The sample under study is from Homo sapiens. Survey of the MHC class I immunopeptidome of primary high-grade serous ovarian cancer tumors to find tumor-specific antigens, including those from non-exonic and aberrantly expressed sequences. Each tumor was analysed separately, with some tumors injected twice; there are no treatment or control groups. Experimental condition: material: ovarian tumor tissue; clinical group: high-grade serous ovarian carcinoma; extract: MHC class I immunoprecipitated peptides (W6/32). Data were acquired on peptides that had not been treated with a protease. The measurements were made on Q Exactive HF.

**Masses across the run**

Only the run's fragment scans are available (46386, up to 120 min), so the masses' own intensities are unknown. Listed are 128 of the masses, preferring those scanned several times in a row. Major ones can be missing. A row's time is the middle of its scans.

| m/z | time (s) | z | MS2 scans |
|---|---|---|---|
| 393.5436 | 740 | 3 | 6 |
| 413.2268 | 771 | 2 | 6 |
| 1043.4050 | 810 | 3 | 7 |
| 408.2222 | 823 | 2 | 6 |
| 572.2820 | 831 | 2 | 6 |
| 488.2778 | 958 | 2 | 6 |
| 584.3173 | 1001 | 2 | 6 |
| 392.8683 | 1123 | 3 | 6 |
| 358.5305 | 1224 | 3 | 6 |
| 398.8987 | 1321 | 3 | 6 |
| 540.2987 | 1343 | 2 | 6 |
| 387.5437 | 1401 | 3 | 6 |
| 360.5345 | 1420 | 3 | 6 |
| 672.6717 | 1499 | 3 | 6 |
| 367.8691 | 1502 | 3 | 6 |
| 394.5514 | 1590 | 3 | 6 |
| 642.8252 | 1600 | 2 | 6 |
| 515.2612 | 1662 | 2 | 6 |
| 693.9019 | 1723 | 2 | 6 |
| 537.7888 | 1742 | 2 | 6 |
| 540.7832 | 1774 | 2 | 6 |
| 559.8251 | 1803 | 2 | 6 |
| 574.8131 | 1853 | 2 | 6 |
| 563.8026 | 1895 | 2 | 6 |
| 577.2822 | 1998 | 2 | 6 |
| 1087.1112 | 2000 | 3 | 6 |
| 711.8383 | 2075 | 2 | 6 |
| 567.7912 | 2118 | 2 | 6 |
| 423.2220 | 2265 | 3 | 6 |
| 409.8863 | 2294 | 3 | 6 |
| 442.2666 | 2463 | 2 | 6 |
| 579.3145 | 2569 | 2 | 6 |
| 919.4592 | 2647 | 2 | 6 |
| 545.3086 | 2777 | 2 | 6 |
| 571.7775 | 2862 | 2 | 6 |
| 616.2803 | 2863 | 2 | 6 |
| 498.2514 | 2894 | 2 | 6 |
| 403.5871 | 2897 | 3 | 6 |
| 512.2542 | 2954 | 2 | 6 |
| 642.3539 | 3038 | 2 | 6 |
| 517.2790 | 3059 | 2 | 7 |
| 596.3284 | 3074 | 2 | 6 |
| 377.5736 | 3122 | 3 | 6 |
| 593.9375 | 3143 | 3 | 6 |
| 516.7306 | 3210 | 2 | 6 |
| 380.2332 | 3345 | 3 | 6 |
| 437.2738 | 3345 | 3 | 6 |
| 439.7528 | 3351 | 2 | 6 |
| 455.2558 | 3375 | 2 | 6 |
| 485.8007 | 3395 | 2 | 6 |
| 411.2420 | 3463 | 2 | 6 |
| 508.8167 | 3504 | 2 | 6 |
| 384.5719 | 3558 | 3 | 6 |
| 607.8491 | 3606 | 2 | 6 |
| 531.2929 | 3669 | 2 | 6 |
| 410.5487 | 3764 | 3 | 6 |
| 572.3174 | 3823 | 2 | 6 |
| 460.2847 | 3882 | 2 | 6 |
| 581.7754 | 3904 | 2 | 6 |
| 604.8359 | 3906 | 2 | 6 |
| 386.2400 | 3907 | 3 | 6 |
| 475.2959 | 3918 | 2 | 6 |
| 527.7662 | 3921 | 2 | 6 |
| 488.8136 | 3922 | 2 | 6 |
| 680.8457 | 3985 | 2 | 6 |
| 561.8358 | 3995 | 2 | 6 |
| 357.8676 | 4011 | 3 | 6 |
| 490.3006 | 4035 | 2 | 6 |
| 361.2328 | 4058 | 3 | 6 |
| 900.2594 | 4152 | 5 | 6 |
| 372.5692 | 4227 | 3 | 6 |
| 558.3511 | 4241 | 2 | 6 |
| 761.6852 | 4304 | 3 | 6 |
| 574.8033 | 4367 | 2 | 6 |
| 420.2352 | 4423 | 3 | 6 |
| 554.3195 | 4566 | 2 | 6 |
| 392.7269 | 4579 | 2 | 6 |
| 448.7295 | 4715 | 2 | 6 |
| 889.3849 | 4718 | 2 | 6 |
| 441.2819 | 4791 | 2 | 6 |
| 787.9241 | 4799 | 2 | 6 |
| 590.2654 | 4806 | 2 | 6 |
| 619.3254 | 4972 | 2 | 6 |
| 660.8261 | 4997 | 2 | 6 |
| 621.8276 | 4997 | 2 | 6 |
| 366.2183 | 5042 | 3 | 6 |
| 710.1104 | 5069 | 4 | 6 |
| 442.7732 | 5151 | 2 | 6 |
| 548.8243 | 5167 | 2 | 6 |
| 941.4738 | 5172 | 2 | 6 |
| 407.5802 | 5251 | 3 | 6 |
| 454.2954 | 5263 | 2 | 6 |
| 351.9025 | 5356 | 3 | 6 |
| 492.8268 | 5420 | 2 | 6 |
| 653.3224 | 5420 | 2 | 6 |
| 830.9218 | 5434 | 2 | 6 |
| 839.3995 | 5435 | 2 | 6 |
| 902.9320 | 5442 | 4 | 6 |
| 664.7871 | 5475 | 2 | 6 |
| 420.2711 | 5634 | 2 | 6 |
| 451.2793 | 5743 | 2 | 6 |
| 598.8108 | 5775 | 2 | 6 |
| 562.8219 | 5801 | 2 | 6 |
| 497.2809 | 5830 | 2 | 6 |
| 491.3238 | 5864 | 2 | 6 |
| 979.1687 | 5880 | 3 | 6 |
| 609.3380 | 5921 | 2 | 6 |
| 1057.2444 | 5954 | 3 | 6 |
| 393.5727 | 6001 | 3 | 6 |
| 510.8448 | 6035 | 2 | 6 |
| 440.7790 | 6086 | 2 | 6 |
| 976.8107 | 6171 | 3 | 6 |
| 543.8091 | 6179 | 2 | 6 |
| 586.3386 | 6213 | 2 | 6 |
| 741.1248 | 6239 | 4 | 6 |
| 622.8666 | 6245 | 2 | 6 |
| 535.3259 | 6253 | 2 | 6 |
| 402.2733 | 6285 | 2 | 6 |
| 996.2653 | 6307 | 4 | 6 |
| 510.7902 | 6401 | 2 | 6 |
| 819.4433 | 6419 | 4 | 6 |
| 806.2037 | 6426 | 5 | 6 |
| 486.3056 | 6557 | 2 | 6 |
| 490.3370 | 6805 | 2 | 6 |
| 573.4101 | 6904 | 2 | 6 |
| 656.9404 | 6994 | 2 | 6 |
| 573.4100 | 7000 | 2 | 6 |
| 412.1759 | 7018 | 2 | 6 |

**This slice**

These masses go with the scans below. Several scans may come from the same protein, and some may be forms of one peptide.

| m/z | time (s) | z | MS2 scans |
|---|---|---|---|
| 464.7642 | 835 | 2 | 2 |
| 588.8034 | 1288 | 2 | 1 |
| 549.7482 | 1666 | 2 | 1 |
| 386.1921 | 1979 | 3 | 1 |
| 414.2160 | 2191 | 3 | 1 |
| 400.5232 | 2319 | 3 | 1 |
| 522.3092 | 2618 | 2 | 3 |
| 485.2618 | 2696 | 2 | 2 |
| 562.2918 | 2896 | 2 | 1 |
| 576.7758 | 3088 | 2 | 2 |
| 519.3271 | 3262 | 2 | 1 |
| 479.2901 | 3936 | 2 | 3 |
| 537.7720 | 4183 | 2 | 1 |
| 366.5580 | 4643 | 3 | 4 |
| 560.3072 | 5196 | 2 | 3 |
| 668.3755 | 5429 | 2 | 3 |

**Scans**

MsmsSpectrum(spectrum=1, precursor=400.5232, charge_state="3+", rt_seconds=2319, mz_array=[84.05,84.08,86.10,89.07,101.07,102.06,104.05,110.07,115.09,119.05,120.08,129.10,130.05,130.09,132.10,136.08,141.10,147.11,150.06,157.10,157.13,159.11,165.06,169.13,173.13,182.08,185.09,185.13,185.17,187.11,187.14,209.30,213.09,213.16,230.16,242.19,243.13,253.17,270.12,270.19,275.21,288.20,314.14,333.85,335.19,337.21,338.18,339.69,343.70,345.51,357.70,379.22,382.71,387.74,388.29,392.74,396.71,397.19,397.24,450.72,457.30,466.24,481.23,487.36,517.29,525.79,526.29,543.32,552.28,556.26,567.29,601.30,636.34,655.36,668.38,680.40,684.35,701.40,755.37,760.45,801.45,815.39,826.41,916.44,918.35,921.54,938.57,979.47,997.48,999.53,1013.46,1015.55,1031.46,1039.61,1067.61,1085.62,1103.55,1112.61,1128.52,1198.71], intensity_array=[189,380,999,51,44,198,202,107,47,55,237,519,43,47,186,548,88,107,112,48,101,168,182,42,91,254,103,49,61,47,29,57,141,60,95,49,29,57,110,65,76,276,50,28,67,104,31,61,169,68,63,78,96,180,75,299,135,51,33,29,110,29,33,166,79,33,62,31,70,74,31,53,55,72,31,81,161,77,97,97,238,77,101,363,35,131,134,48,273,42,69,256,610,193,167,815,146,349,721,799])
Peak annotations: y1 +M = 150.06, y4 +RYS = 556.26, y5 +K = 684.35, y6 +M = 815.39, y7 +T = 916.44, y8 +D = 1031.46, y9 +P = 1128.52, y8-H2O = 1013.46, a2 = 141.10, internal PDT = 314.14, imm K-NH3 = 84.08, imm M = 104.05, imm Y = 136.08
Suggested sequence: APDTMKRYSM
Probability: 99%

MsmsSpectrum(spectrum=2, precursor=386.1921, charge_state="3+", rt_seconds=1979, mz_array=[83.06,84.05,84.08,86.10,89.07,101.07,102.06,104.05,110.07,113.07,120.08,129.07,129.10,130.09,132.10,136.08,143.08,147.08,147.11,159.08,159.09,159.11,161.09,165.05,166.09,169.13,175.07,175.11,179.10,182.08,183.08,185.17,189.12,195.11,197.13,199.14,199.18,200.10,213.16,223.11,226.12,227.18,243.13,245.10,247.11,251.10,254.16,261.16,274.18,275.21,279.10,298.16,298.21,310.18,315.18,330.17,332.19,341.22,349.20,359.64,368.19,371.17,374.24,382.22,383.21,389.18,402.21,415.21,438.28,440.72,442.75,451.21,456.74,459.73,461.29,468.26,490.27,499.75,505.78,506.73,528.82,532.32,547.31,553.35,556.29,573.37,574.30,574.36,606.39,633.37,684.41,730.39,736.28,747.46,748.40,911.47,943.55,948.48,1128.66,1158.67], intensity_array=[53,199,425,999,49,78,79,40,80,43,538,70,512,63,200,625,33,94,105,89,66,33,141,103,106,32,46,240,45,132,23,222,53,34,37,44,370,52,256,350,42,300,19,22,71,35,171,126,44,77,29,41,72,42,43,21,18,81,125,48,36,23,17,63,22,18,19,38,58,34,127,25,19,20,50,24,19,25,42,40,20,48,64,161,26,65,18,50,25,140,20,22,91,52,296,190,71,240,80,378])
Peak annotations: y1 +K = 147.11, y2 +K = 275.21, y3 +W = 461.29, y4 +A = 532.32, y5 +T = 633.37, y6 +D = 748.40, y7 +Y = 911.47, y8 2+ +S = 499.75, b2 +AS = 159.08, y1-H2O = 129.10, y1-NH3 = 130.09, y6-H2O = 730.39, imm K-NH3 = 84.08, imm Y = 136.08, imm W = 159.09
Suggested sequence: ASSYDTAWKK
Probability: 99%

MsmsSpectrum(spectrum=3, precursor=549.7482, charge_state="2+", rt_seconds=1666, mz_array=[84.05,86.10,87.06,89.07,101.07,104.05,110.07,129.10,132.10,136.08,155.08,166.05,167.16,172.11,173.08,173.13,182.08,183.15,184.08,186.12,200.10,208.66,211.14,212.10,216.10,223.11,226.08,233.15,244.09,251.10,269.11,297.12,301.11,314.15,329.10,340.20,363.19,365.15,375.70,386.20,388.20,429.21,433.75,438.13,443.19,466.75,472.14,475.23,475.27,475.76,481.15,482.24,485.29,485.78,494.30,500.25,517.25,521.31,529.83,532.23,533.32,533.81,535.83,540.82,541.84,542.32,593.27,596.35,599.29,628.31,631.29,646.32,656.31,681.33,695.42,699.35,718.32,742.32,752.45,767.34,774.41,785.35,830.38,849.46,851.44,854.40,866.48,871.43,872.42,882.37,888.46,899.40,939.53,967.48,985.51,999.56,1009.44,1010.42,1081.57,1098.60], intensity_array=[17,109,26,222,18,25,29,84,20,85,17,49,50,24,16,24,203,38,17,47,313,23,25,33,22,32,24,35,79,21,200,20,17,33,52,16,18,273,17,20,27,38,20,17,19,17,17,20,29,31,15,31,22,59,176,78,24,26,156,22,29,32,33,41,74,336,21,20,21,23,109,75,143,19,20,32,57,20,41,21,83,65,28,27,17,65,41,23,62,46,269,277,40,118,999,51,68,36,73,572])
Peak annotations: y1 +Y = 182.08, y2 +S = 269.11, y5 +KAM = 599.29, y6 +G = 656.31, y7 +E = 785.35, y8 +N = 899.40, b2 +AQ = 200.10, b3 +N = 314.15, b4 +E = 443.19, b6 +GK = 628.31, b7 +A = 699.35, b8 +M = 830.38, y2-H2O = 251.10, y7-H2O = 767.34, y8-NH3 = 882.37, y9-H2O = 1009.44, y9-NH3 = 1010.42, b3-NH3 = 297.12, b7-H2O = 681.33, a2 = 172.11, internal NEG = 301.11, internal EGKA = 386.20, internal GKAM = 388.20, internal NEGK = 429.21, imm E-H2O = 84.05, imm N = 87.06, imm Q = 101.07, imm M = 104.05, imm Y = 136.08
Suggested sequence: AQNEGKAMSY
Probability: 99%
Another precursor seems to contribute: LPNKNRDEL, charge 2, m/z 549.80; its peaks: y1 = 132.10, b2 = 211.14, y5 = 646.32, y6 = 774.41, y7 = 888.46, y8 = 985.51

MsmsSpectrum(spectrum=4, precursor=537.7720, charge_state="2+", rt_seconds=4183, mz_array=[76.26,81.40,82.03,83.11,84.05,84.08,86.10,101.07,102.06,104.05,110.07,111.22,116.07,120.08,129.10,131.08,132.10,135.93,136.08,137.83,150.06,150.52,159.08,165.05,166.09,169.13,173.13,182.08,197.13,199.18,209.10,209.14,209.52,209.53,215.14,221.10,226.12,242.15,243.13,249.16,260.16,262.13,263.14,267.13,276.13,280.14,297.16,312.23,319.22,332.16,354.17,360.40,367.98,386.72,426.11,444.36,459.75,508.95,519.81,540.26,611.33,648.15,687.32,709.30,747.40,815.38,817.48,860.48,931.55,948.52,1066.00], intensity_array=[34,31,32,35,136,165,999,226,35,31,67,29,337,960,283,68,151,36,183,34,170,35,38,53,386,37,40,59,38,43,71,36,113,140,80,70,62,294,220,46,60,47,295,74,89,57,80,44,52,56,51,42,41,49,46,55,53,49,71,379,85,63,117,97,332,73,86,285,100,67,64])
Peak annotations: y1 +L = 132.10, y2 +Q = 260.16, b2 +HA = 209.10, b3 +A = 280.14, b5 +PY = 540.26, b6 +F = 687.32, b7 +Q = 815.38, y2-H2O = 242.15, y2-NH3 = 243.13, b3-H2O = 262.13, internal APY = 332.16, imm Q-NH3 = 84.05, imm L/I = 86.10, imm Q = 101.07, imm H = 110.07, imm F = 120.08, imm Y = 136.08
Suggested sequence: HAAPYFQQL
Probability: 99%

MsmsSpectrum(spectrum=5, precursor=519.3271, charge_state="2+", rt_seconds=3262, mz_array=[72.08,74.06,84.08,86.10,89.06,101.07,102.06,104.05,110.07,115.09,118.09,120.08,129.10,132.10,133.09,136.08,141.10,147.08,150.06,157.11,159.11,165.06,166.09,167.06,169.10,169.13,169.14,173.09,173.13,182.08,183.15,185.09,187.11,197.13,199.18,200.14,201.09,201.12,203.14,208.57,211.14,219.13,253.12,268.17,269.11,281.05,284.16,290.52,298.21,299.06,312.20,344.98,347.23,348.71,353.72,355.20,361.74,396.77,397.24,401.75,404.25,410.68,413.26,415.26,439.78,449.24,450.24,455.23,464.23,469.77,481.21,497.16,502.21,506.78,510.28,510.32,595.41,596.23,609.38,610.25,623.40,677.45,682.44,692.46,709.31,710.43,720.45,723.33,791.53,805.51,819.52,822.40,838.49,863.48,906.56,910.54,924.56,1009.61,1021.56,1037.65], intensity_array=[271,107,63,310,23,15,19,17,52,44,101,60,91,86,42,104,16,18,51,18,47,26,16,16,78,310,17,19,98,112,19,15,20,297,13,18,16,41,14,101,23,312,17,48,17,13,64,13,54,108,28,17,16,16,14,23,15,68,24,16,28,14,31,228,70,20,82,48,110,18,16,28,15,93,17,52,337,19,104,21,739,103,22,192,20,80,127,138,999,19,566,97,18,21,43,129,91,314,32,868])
Peak annotations: y1 +L = 132.10, y2 +S = 219.13, y4 +PV = 415.26, b3 +RQK = 413.26, b4 +P = 510.32, b5 +I = 623.40, b5 2+ = 312.20, b6 +P = 720.45, b7 +V = 819.52, b8 +S = 906.56, y2-H2O = 201.12, y4-H2O = 397.24, b7-NH3 2+ = 401.75, a5 = 595.41, a6 = 692.46, a7 = 791.53, p = 1037.65, internal PVS = 284.16, imm V = 72.08, imm K-NH3 = 84.08, imm L/I = 86.10, imm Q = 101.07
Suggested sequence: RQKPIPVSL
Probability: 99%

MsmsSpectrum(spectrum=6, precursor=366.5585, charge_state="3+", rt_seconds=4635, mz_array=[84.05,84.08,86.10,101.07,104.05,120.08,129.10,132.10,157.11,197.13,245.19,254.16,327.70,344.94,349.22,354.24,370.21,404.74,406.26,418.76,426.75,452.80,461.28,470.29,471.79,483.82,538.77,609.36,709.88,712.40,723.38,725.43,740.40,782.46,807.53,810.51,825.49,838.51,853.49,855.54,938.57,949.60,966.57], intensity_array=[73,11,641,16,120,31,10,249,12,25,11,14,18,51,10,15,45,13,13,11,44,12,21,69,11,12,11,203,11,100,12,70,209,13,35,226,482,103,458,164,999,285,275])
Peak annotations: y1 +L = 132.10, y2 +L = 245.19, b2 +RP = 254.16, b5 +QAR = 609.36, b6 +M = 740.40, b7 +L = 853.49, b8 +L = 966.57, b6-NH3 = 723.38, a6 = 712.40, a7 = 825.49, a8 = 938.57, imm Q-NH3 = 84.05, imm L/I = 86.10, imm Q = 101.07, imm M = 104.05
Suggested sequence: RPQARMLLL
Probability: 95%

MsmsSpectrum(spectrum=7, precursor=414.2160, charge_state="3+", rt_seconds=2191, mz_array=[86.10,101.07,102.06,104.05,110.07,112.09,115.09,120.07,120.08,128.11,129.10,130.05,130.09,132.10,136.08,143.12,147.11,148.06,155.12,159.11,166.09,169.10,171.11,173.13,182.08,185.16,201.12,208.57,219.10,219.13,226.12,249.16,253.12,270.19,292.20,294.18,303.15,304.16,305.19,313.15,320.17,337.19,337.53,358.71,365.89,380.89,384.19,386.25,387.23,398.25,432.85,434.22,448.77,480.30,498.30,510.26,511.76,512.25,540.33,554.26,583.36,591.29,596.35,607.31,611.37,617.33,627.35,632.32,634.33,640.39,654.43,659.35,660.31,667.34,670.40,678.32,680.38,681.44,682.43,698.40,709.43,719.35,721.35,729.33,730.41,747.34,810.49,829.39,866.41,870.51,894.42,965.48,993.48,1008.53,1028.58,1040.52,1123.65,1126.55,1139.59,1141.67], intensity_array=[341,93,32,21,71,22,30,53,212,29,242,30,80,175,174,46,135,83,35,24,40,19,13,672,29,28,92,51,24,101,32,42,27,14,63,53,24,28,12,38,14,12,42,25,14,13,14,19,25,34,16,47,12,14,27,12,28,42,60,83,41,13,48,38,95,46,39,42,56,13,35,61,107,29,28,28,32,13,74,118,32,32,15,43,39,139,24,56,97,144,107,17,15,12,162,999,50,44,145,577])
Peak annotations: y1 +K = 147.11, y2 +F = 294.18, y4 +ES = 510.26, y5 +P = 607.31, y5 2+ = 304.16, y6 +N = 721.35, y8 +YR = 1040.52, y9 +V = 1139.59, b2 +TV = 201.12, b5 +YRN = 634.33, y1-H2O = 129.10, y1-NH3 = 130.09, y8-H2O 2+ = 511.76, y8-NH3 2+ = 512.25, a2 = 173.13, internal YRN = 434.22, imm E = 102.06, imm R-NH3 = 112.09, imm F = 120.08, imm Y = 136.08
Suggested sequence: TVYRNPESFK
Probability: 99%

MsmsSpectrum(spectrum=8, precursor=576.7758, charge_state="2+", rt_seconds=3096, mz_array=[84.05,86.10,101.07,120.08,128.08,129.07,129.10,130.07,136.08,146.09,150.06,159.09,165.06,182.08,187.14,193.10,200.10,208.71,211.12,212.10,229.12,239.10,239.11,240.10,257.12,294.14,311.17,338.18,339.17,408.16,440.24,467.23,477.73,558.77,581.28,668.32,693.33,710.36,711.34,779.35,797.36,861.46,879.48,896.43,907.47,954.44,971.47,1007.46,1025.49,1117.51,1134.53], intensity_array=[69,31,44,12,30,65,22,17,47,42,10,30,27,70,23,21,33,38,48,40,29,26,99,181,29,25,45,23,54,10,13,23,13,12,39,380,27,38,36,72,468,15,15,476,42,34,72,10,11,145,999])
Peak annotations: y1 +Y = 182.08, y2 +G = 239.10, y4 +RW = 581.28, y5 +S = 668.32, y6 +E = 797.36, y7 +V = 896.43, b2 +QQ = 257.12, b8 = 971.47, y6-H2O = 779.35, y8-NH3 = 1007.46, b2-H2O = 239.11, b2-NH3 = 240.10, b3-H2O = 338.18, b3-NH3 = 339.17, b4-H2O = 467.23, b6-H2O = 710.36, b6-NH3 = 711.34, b8-NH3 = 954.44, b8-NH3 2+ = 477.73, a1 = 101.07, internal VE = 229.12, imm E-H2O = 84.05, imm Y = 136.08, imm W = 159.09
Suggested sequence: QQVESRWGY
Probability: 99%

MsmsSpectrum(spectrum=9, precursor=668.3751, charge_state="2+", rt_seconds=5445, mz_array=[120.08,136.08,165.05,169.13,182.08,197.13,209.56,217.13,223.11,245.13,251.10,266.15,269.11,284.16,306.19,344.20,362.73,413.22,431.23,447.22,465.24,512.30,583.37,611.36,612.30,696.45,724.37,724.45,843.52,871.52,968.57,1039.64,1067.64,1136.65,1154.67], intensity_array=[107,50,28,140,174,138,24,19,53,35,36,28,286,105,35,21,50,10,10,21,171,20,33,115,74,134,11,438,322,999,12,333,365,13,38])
Peak annotations: y1 +Y = 182.08, y2 +S = 269.11, y4 +PV = 465.24, y5 +F = 612.30, b4 = 512.30, b5 +V = 611.36, b5 2+ = 306.19, b6 +I = 724.45, b6 2+ = 362.73, b7 +F = 871.52, b8 +P = 968.57, b9 +V = 1067.64, b10 +S = 1154.67, y2-H2O = 251.10, y4-H2O = 447.22, b10-H2O = 1136.65, a5 = 583.37, a6 = 696.45, a7 = 843.52, a9 = 1039.64, internal PV-CO = 169.13, internal PV = 197.13, internal FP-CO = 217.13, internal FP = 245.13, internal PVS-H2O = 266.15, internal PVS = 284.16, internal FPV = 344.20, internal FPVS = 431.23, imm F = 120.08, imm Y = 136.08
Suggested sequence: RLNQVIFPVSY
Probability: 99%

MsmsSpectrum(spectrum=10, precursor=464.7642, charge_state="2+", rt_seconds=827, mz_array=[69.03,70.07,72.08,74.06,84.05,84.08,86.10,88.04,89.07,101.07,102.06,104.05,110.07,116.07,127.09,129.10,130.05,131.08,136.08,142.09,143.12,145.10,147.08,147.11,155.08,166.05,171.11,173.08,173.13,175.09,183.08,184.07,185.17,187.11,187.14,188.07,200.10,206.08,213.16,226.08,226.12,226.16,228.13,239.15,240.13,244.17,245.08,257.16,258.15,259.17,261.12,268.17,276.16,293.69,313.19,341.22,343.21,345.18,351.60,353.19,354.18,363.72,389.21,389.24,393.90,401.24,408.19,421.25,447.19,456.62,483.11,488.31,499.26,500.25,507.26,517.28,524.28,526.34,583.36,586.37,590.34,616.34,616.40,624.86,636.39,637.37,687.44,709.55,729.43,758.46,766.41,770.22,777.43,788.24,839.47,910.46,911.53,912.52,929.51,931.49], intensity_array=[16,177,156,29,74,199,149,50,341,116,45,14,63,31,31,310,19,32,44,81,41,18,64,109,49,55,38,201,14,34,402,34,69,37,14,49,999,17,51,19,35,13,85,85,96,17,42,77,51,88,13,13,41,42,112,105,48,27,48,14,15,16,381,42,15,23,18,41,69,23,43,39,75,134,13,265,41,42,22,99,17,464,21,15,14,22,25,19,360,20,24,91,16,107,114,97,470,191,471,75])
Peak annotations: y1 +Q = 147.08, y3 +GG = 261.12, y4 +K = 389.21, y5 +Q = 517.28, y6 +V = 616.34, y7 +I = 729.43, b2 +AQ = 200.10, b3 +I = 313.19, y1-NH3 = 130.05, y5-NH3 = 500.25, b2-NH3 = 183.08, internal QIV = 341.22, imm V = 72.08, imm Q-NH3 = 84.05, imm K-NH3 = 84.08, imm L/I = 86.10, imm Q = 101.07
Suggested sequence: AQIVQKGGQ
Probability: 99%

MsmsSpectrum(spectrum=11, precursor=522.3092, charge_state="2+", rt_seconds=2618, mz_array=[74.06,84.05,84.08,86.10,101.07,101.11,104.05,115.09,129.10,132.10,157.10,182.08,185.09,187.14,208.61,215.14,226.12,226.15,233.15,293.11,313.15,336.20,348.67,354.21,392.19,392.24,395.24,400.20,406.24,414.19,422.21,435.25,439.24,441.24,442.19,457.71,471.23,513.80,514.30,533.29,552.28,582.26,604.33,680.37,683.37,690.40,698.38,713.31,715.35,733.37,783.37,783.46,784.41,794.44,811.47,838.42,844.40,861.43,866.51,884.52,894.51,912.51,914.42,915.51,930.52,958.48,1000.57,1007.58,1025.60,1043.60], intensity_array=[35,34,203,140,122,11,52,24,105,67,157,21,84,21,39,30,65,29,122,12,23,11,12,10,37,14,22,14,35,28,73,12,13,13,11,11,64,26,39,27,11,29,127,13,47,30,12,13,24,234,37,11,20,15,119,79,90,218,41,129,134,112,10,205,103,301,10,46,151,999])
Peak annotations: y1 +L = 132.10, y2 +T = 233.15, y6 = 690.40, y8 +PQ = 915.51, b2 +KP = 226.15, b3 +Q = 354.21, b4 +S = 441.24, b6 +KE = 698.38, b7 +L = 811.47, b7 2+ = 406.24, b8 +T = 912.51, y2-H2O = 215.14, b3-H2O = 336.20, b6-H2O = 680.37, b7-NH3 = 794.44, b8-H2O = 894.51, a1 = 101.11, a8 = 884.52, p-NH3 2+ = 513.80, internal PQSKEL = 683.37, imm T = 74.06, imm E-H2O = 84.05, imm K-NH3 = 84.08, imm L/I = 86.10, imm Q = 101.07
Suggested sequence: KPQSKELTL
Probability: 99%
Another precursor seems to contribute: SPQEARNML, charge 2, m/z 523.26; its peaks: b2 = 185.09, b3 = 313.15, b4 = 442.19, y4 = 533.29, y5 = 604.33, y6 = 733.37, y7 = 861.43, b8 = 914.42, y8 = 958.48

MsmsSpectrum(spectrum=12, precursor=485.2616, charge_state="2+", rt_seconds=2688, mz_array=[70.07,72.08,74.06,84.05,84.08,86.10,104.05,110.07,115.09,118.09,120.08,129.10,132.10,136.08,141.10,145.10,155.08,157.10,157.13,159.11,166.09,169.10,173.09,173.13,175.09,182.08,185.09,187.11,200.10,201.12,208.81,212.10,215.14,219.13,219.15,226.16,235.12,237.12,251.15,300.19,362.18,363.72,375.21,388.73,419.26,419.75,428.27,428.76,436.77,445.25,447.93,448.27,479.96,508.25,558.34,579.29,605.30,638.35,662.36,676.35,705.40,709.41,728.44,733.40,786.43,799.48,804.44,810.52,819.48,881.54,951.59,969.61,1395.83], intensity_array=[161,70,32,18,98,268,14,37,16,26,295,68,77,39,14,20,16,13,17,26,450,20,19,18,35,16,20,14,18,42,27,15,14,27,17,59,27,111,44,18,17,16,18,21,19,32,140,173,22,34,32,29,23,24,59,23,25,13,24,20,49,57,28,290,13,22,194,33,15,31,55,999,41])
Peak annotations: y1 +F = 166.09, y2 +A = 237.12, b2 +KP = 226.16, b6 = 662.36, b7 +A = 733.40, b8 +A = 804.44, b8-H2O = 786.43, a7 = 705.40, internal GAA = 200.10, internal PHLEGA = 605.30, imm P = 70.07, imm E-H2O = 84.05, imm K-NH3 = 84.08, imm L/I = 86.10, imm H = 110.07, imm F = 120.08
Suggested sequence: KPHLEGAAF
Probability: 95%

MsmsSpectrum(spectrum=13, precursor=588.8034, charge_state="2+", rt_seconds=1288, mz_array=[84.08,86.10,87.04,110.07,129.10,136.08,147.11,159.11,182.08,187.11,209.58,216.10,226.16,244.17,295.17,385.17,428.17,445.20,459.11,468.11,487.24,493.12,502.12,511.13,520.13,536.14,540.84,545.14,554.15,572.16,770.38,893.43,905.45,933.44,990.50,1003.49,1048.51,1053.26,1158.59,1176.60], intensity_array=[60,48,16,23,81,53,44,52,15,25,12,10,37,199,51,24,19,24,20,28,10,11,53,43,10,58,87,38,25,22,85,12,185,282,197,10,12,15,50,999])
Peak annotations: y1 +K = 147.11, y2 +P = 244.17, y9 = 990.50, b2 +SV = 187.11, b8 = 770.38, b9 +Y = 933.44, y1-H2O = 129.10, y2-H2O = 226.16, y9-NH3 2+ = 487.24, a2 = 159.11, a9 = 905.45, p = 1176.60, internal GAS = 216.10, imm K-NH3 = 84.08, imm Y = 136.08
Suggested sequence: SVPRDGASYPK
Probability: 90%

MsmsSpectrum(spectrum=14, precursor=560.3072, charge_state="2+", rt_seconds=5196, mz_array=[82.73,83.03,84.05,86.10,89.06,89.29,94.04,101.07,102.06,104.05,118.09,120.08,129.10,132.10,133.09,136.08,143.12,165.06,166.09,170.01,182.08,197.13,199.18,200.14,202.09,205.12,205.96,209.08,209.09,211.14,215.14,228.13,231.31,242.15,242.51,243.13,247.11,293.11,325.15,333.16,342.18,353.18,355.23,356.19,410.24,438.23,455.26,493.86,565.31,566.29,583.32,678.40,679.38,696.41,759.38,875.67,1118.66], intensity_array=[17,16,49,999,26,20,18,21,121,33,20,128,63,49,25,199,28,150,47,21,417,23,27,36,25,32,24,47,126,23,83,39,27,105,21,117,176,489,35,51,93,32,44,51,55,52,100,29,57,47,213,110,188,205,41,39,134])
Peak annotations: y1 +Y = 182.08, b2 +QV = 228.13, b3 +N = 342.18, b4 +I = 455.26, b5 +Q = 583.32, b6 +I = 696.41, y2-H2O = 293.11, b3-NH3 = 325.15, b4-NH3 = 438.23, b5-H2O = 565.31, b5-NH3 = 566.29, b6-H2O = 678.40, b6-NH3 = 679.38, a1 = 101.07, a2 = 200.14, internal IE-CO = 215.14, internal IQ = 242.15, internal IE = 243.13, internal IQI = 355.23, internal NIQ = 356.19, imm E-H2O = 84.05, imm L/I = 86.10, imm E = 102.06, imm Y = 136.08
Suggested sequence: QVNIQIIEY
Probability: 99%

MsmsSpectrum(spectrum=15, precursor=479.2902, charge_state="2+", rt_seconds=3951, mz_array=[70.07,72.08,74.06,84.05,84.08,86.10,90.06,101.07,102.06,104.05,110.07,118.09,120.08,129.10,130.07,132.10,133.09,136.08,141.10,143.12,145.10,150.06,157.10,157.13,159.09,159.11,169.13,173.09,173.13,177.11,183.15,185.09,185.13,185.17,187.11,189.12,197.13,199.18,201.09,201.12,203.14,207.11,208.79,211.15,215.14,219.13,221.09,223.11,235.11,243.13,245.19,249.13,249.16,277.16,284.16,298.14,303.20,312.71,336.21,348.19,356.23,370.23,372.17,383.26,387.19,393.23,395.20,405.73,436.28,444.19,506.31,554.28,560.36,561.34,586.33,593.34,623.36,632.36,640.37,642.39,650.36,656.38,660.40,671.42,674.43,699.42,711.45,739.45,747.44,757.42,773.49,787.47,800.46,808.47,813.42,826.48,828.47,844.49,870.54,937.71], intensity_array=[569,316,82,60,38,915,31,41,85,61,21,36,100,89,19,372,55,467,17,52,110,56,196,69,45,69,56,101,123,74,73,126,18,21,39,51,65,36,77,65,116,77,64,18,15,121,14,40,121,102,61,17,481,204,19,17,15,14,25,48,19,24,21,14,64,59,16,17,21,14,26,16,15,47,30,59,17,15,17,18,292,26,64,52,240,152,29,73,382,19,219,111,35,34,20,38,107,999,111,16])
Peak annotations: y1 +I = 132.10, y2 +S = 219.13, y5 +RSV = 561.34, y6 +L = 674.43, y7 +V = 773.49, y8 +P = 870.54, b2 +SP = 185.09, b3 +V = 284.16, b6 +LRS = 640.37, b7 +V = 739.45, b7 2+ = 370.23, b8 +S = 826.48, y2-H2O = 201.12, b8-H2O = 808.47, a2 = 157.10, a7 = 711.45, imm P = 70.07, imm V = 72.08, imm L/I = 86.10
Suggested sequence: SPVLRSVSI
Probability: 99%

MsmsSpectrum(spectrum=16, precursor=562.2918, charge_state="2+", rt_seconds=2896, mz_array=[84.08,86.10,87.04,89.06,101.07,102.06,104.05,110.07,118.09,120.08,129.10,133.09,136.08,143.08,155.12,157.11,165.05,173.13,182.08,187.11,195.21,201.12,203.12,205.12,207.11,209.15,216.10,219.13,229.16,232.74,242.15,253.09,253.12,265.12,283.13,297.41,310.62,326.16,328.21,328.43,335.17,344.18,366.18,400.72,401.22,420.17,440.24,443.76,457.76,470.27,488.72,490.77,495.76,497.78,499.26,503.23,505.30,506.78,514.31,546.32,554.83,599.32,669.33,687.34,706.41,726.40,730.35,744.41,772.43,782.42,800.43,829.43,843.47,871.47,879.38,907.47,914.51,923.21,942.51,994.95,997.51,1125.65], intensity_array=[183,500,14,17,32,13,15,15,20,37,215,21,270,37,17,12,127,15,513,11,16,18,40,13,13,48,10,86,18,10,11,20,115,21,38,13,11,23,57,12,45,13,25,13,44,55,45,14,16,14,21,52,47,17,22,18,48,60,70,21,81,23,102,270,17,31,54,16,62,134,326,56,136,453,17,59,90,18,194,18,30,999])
Peak annotations: y1 +Y = 182.08, y2 +A = 253.12, b4 = 499.26, b6 +ST = 687.34, b6 2+ = 344.18, b7 +L = 800.43, b7 2+ = 400.72, b8 +A = 871.47, b9 +A = 942.51, b6-H2O = 669.33, b6-H2O 2+ = 335.17, b7-H2O = 782.42, a7 = 772.43, a8 = 843.47, a9 = 914.51, internal AA = 143.08, imm L/I = 86.10, imm Q = 101.07, imm Y = 136.08
Suggested sequence: RQVDSTLAAY
Probability: 99%

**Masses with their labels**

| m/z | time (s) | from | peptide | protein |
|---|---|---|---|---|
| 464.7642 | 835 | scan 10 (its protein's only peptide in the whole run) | AQIVQKGGQ | TIMM8B (rests on one peptide) |
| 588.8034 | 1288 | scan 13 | SVPRDGASYPK | AKNA |
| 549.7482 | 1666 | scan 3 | AQNEGKAMSY | ZNF507 |
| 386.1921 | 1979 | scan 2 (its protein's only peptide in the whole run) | ASSYDTAWKK | SMG1 (rests on one peptide) |
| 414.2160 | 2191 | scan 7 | TVYRNPESFK | HIGD2A |
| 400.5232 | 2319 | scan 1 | APDTMKRYSM | TRIM29 |
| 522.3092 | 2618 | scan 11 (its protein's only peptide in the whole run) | KPQSKELTL | FAM83D (rests on one peptide) |
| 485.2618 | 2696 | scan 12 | KPHLEGAAF | TRIM29 |
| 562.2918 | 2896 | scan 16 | RQVDSTLAAY | ZNF507 |
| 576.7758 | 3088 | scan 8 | QQVESRWGY | BTBD1 (or a close relative) |
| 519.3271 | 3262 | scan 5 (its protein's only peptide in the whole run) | RQKPIPVSL | CEP112 (rests on one peptide) |
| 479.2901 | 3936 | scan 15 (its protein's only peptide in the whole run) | SPVLRSVSI | MDH1B (rests on one peptide) |
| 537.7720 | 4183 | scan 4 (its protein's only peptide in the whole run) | HAAPYFQQL | EP400 (rests on one peptide) |
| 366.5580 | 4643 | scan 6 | RPQARMLLL | SPPL2B |
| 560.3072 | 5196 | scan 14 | QVNIQIIEY | BTBD1 |
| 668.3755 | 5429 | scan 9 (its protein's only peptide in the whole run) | RLNQVIFPVSY | NAA50 (rests on one peptide) |

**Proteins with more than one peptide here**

- Scans 1 and 12: 2 peptides of Tripartite motif-containing protein 29 (TRIM29, Q14134). These scans cover residues 200-208 and 464-473 of its 588 residues.
- Scans 3 and 16: 2 peptides of Zinc finger protein 507 (ZNF507, Q8TCN5). These scans cover residues 116-125 and 531-540 of its 953 residues.
- Scans 8 and 14: 2 peptides of BTB/POZ domain-containing protein 1 (BTBD1, Q9H0C5). These scans cover residues 336-344 and 377-385 of its 482 residues. 1 of the peptides could also come from a close relative.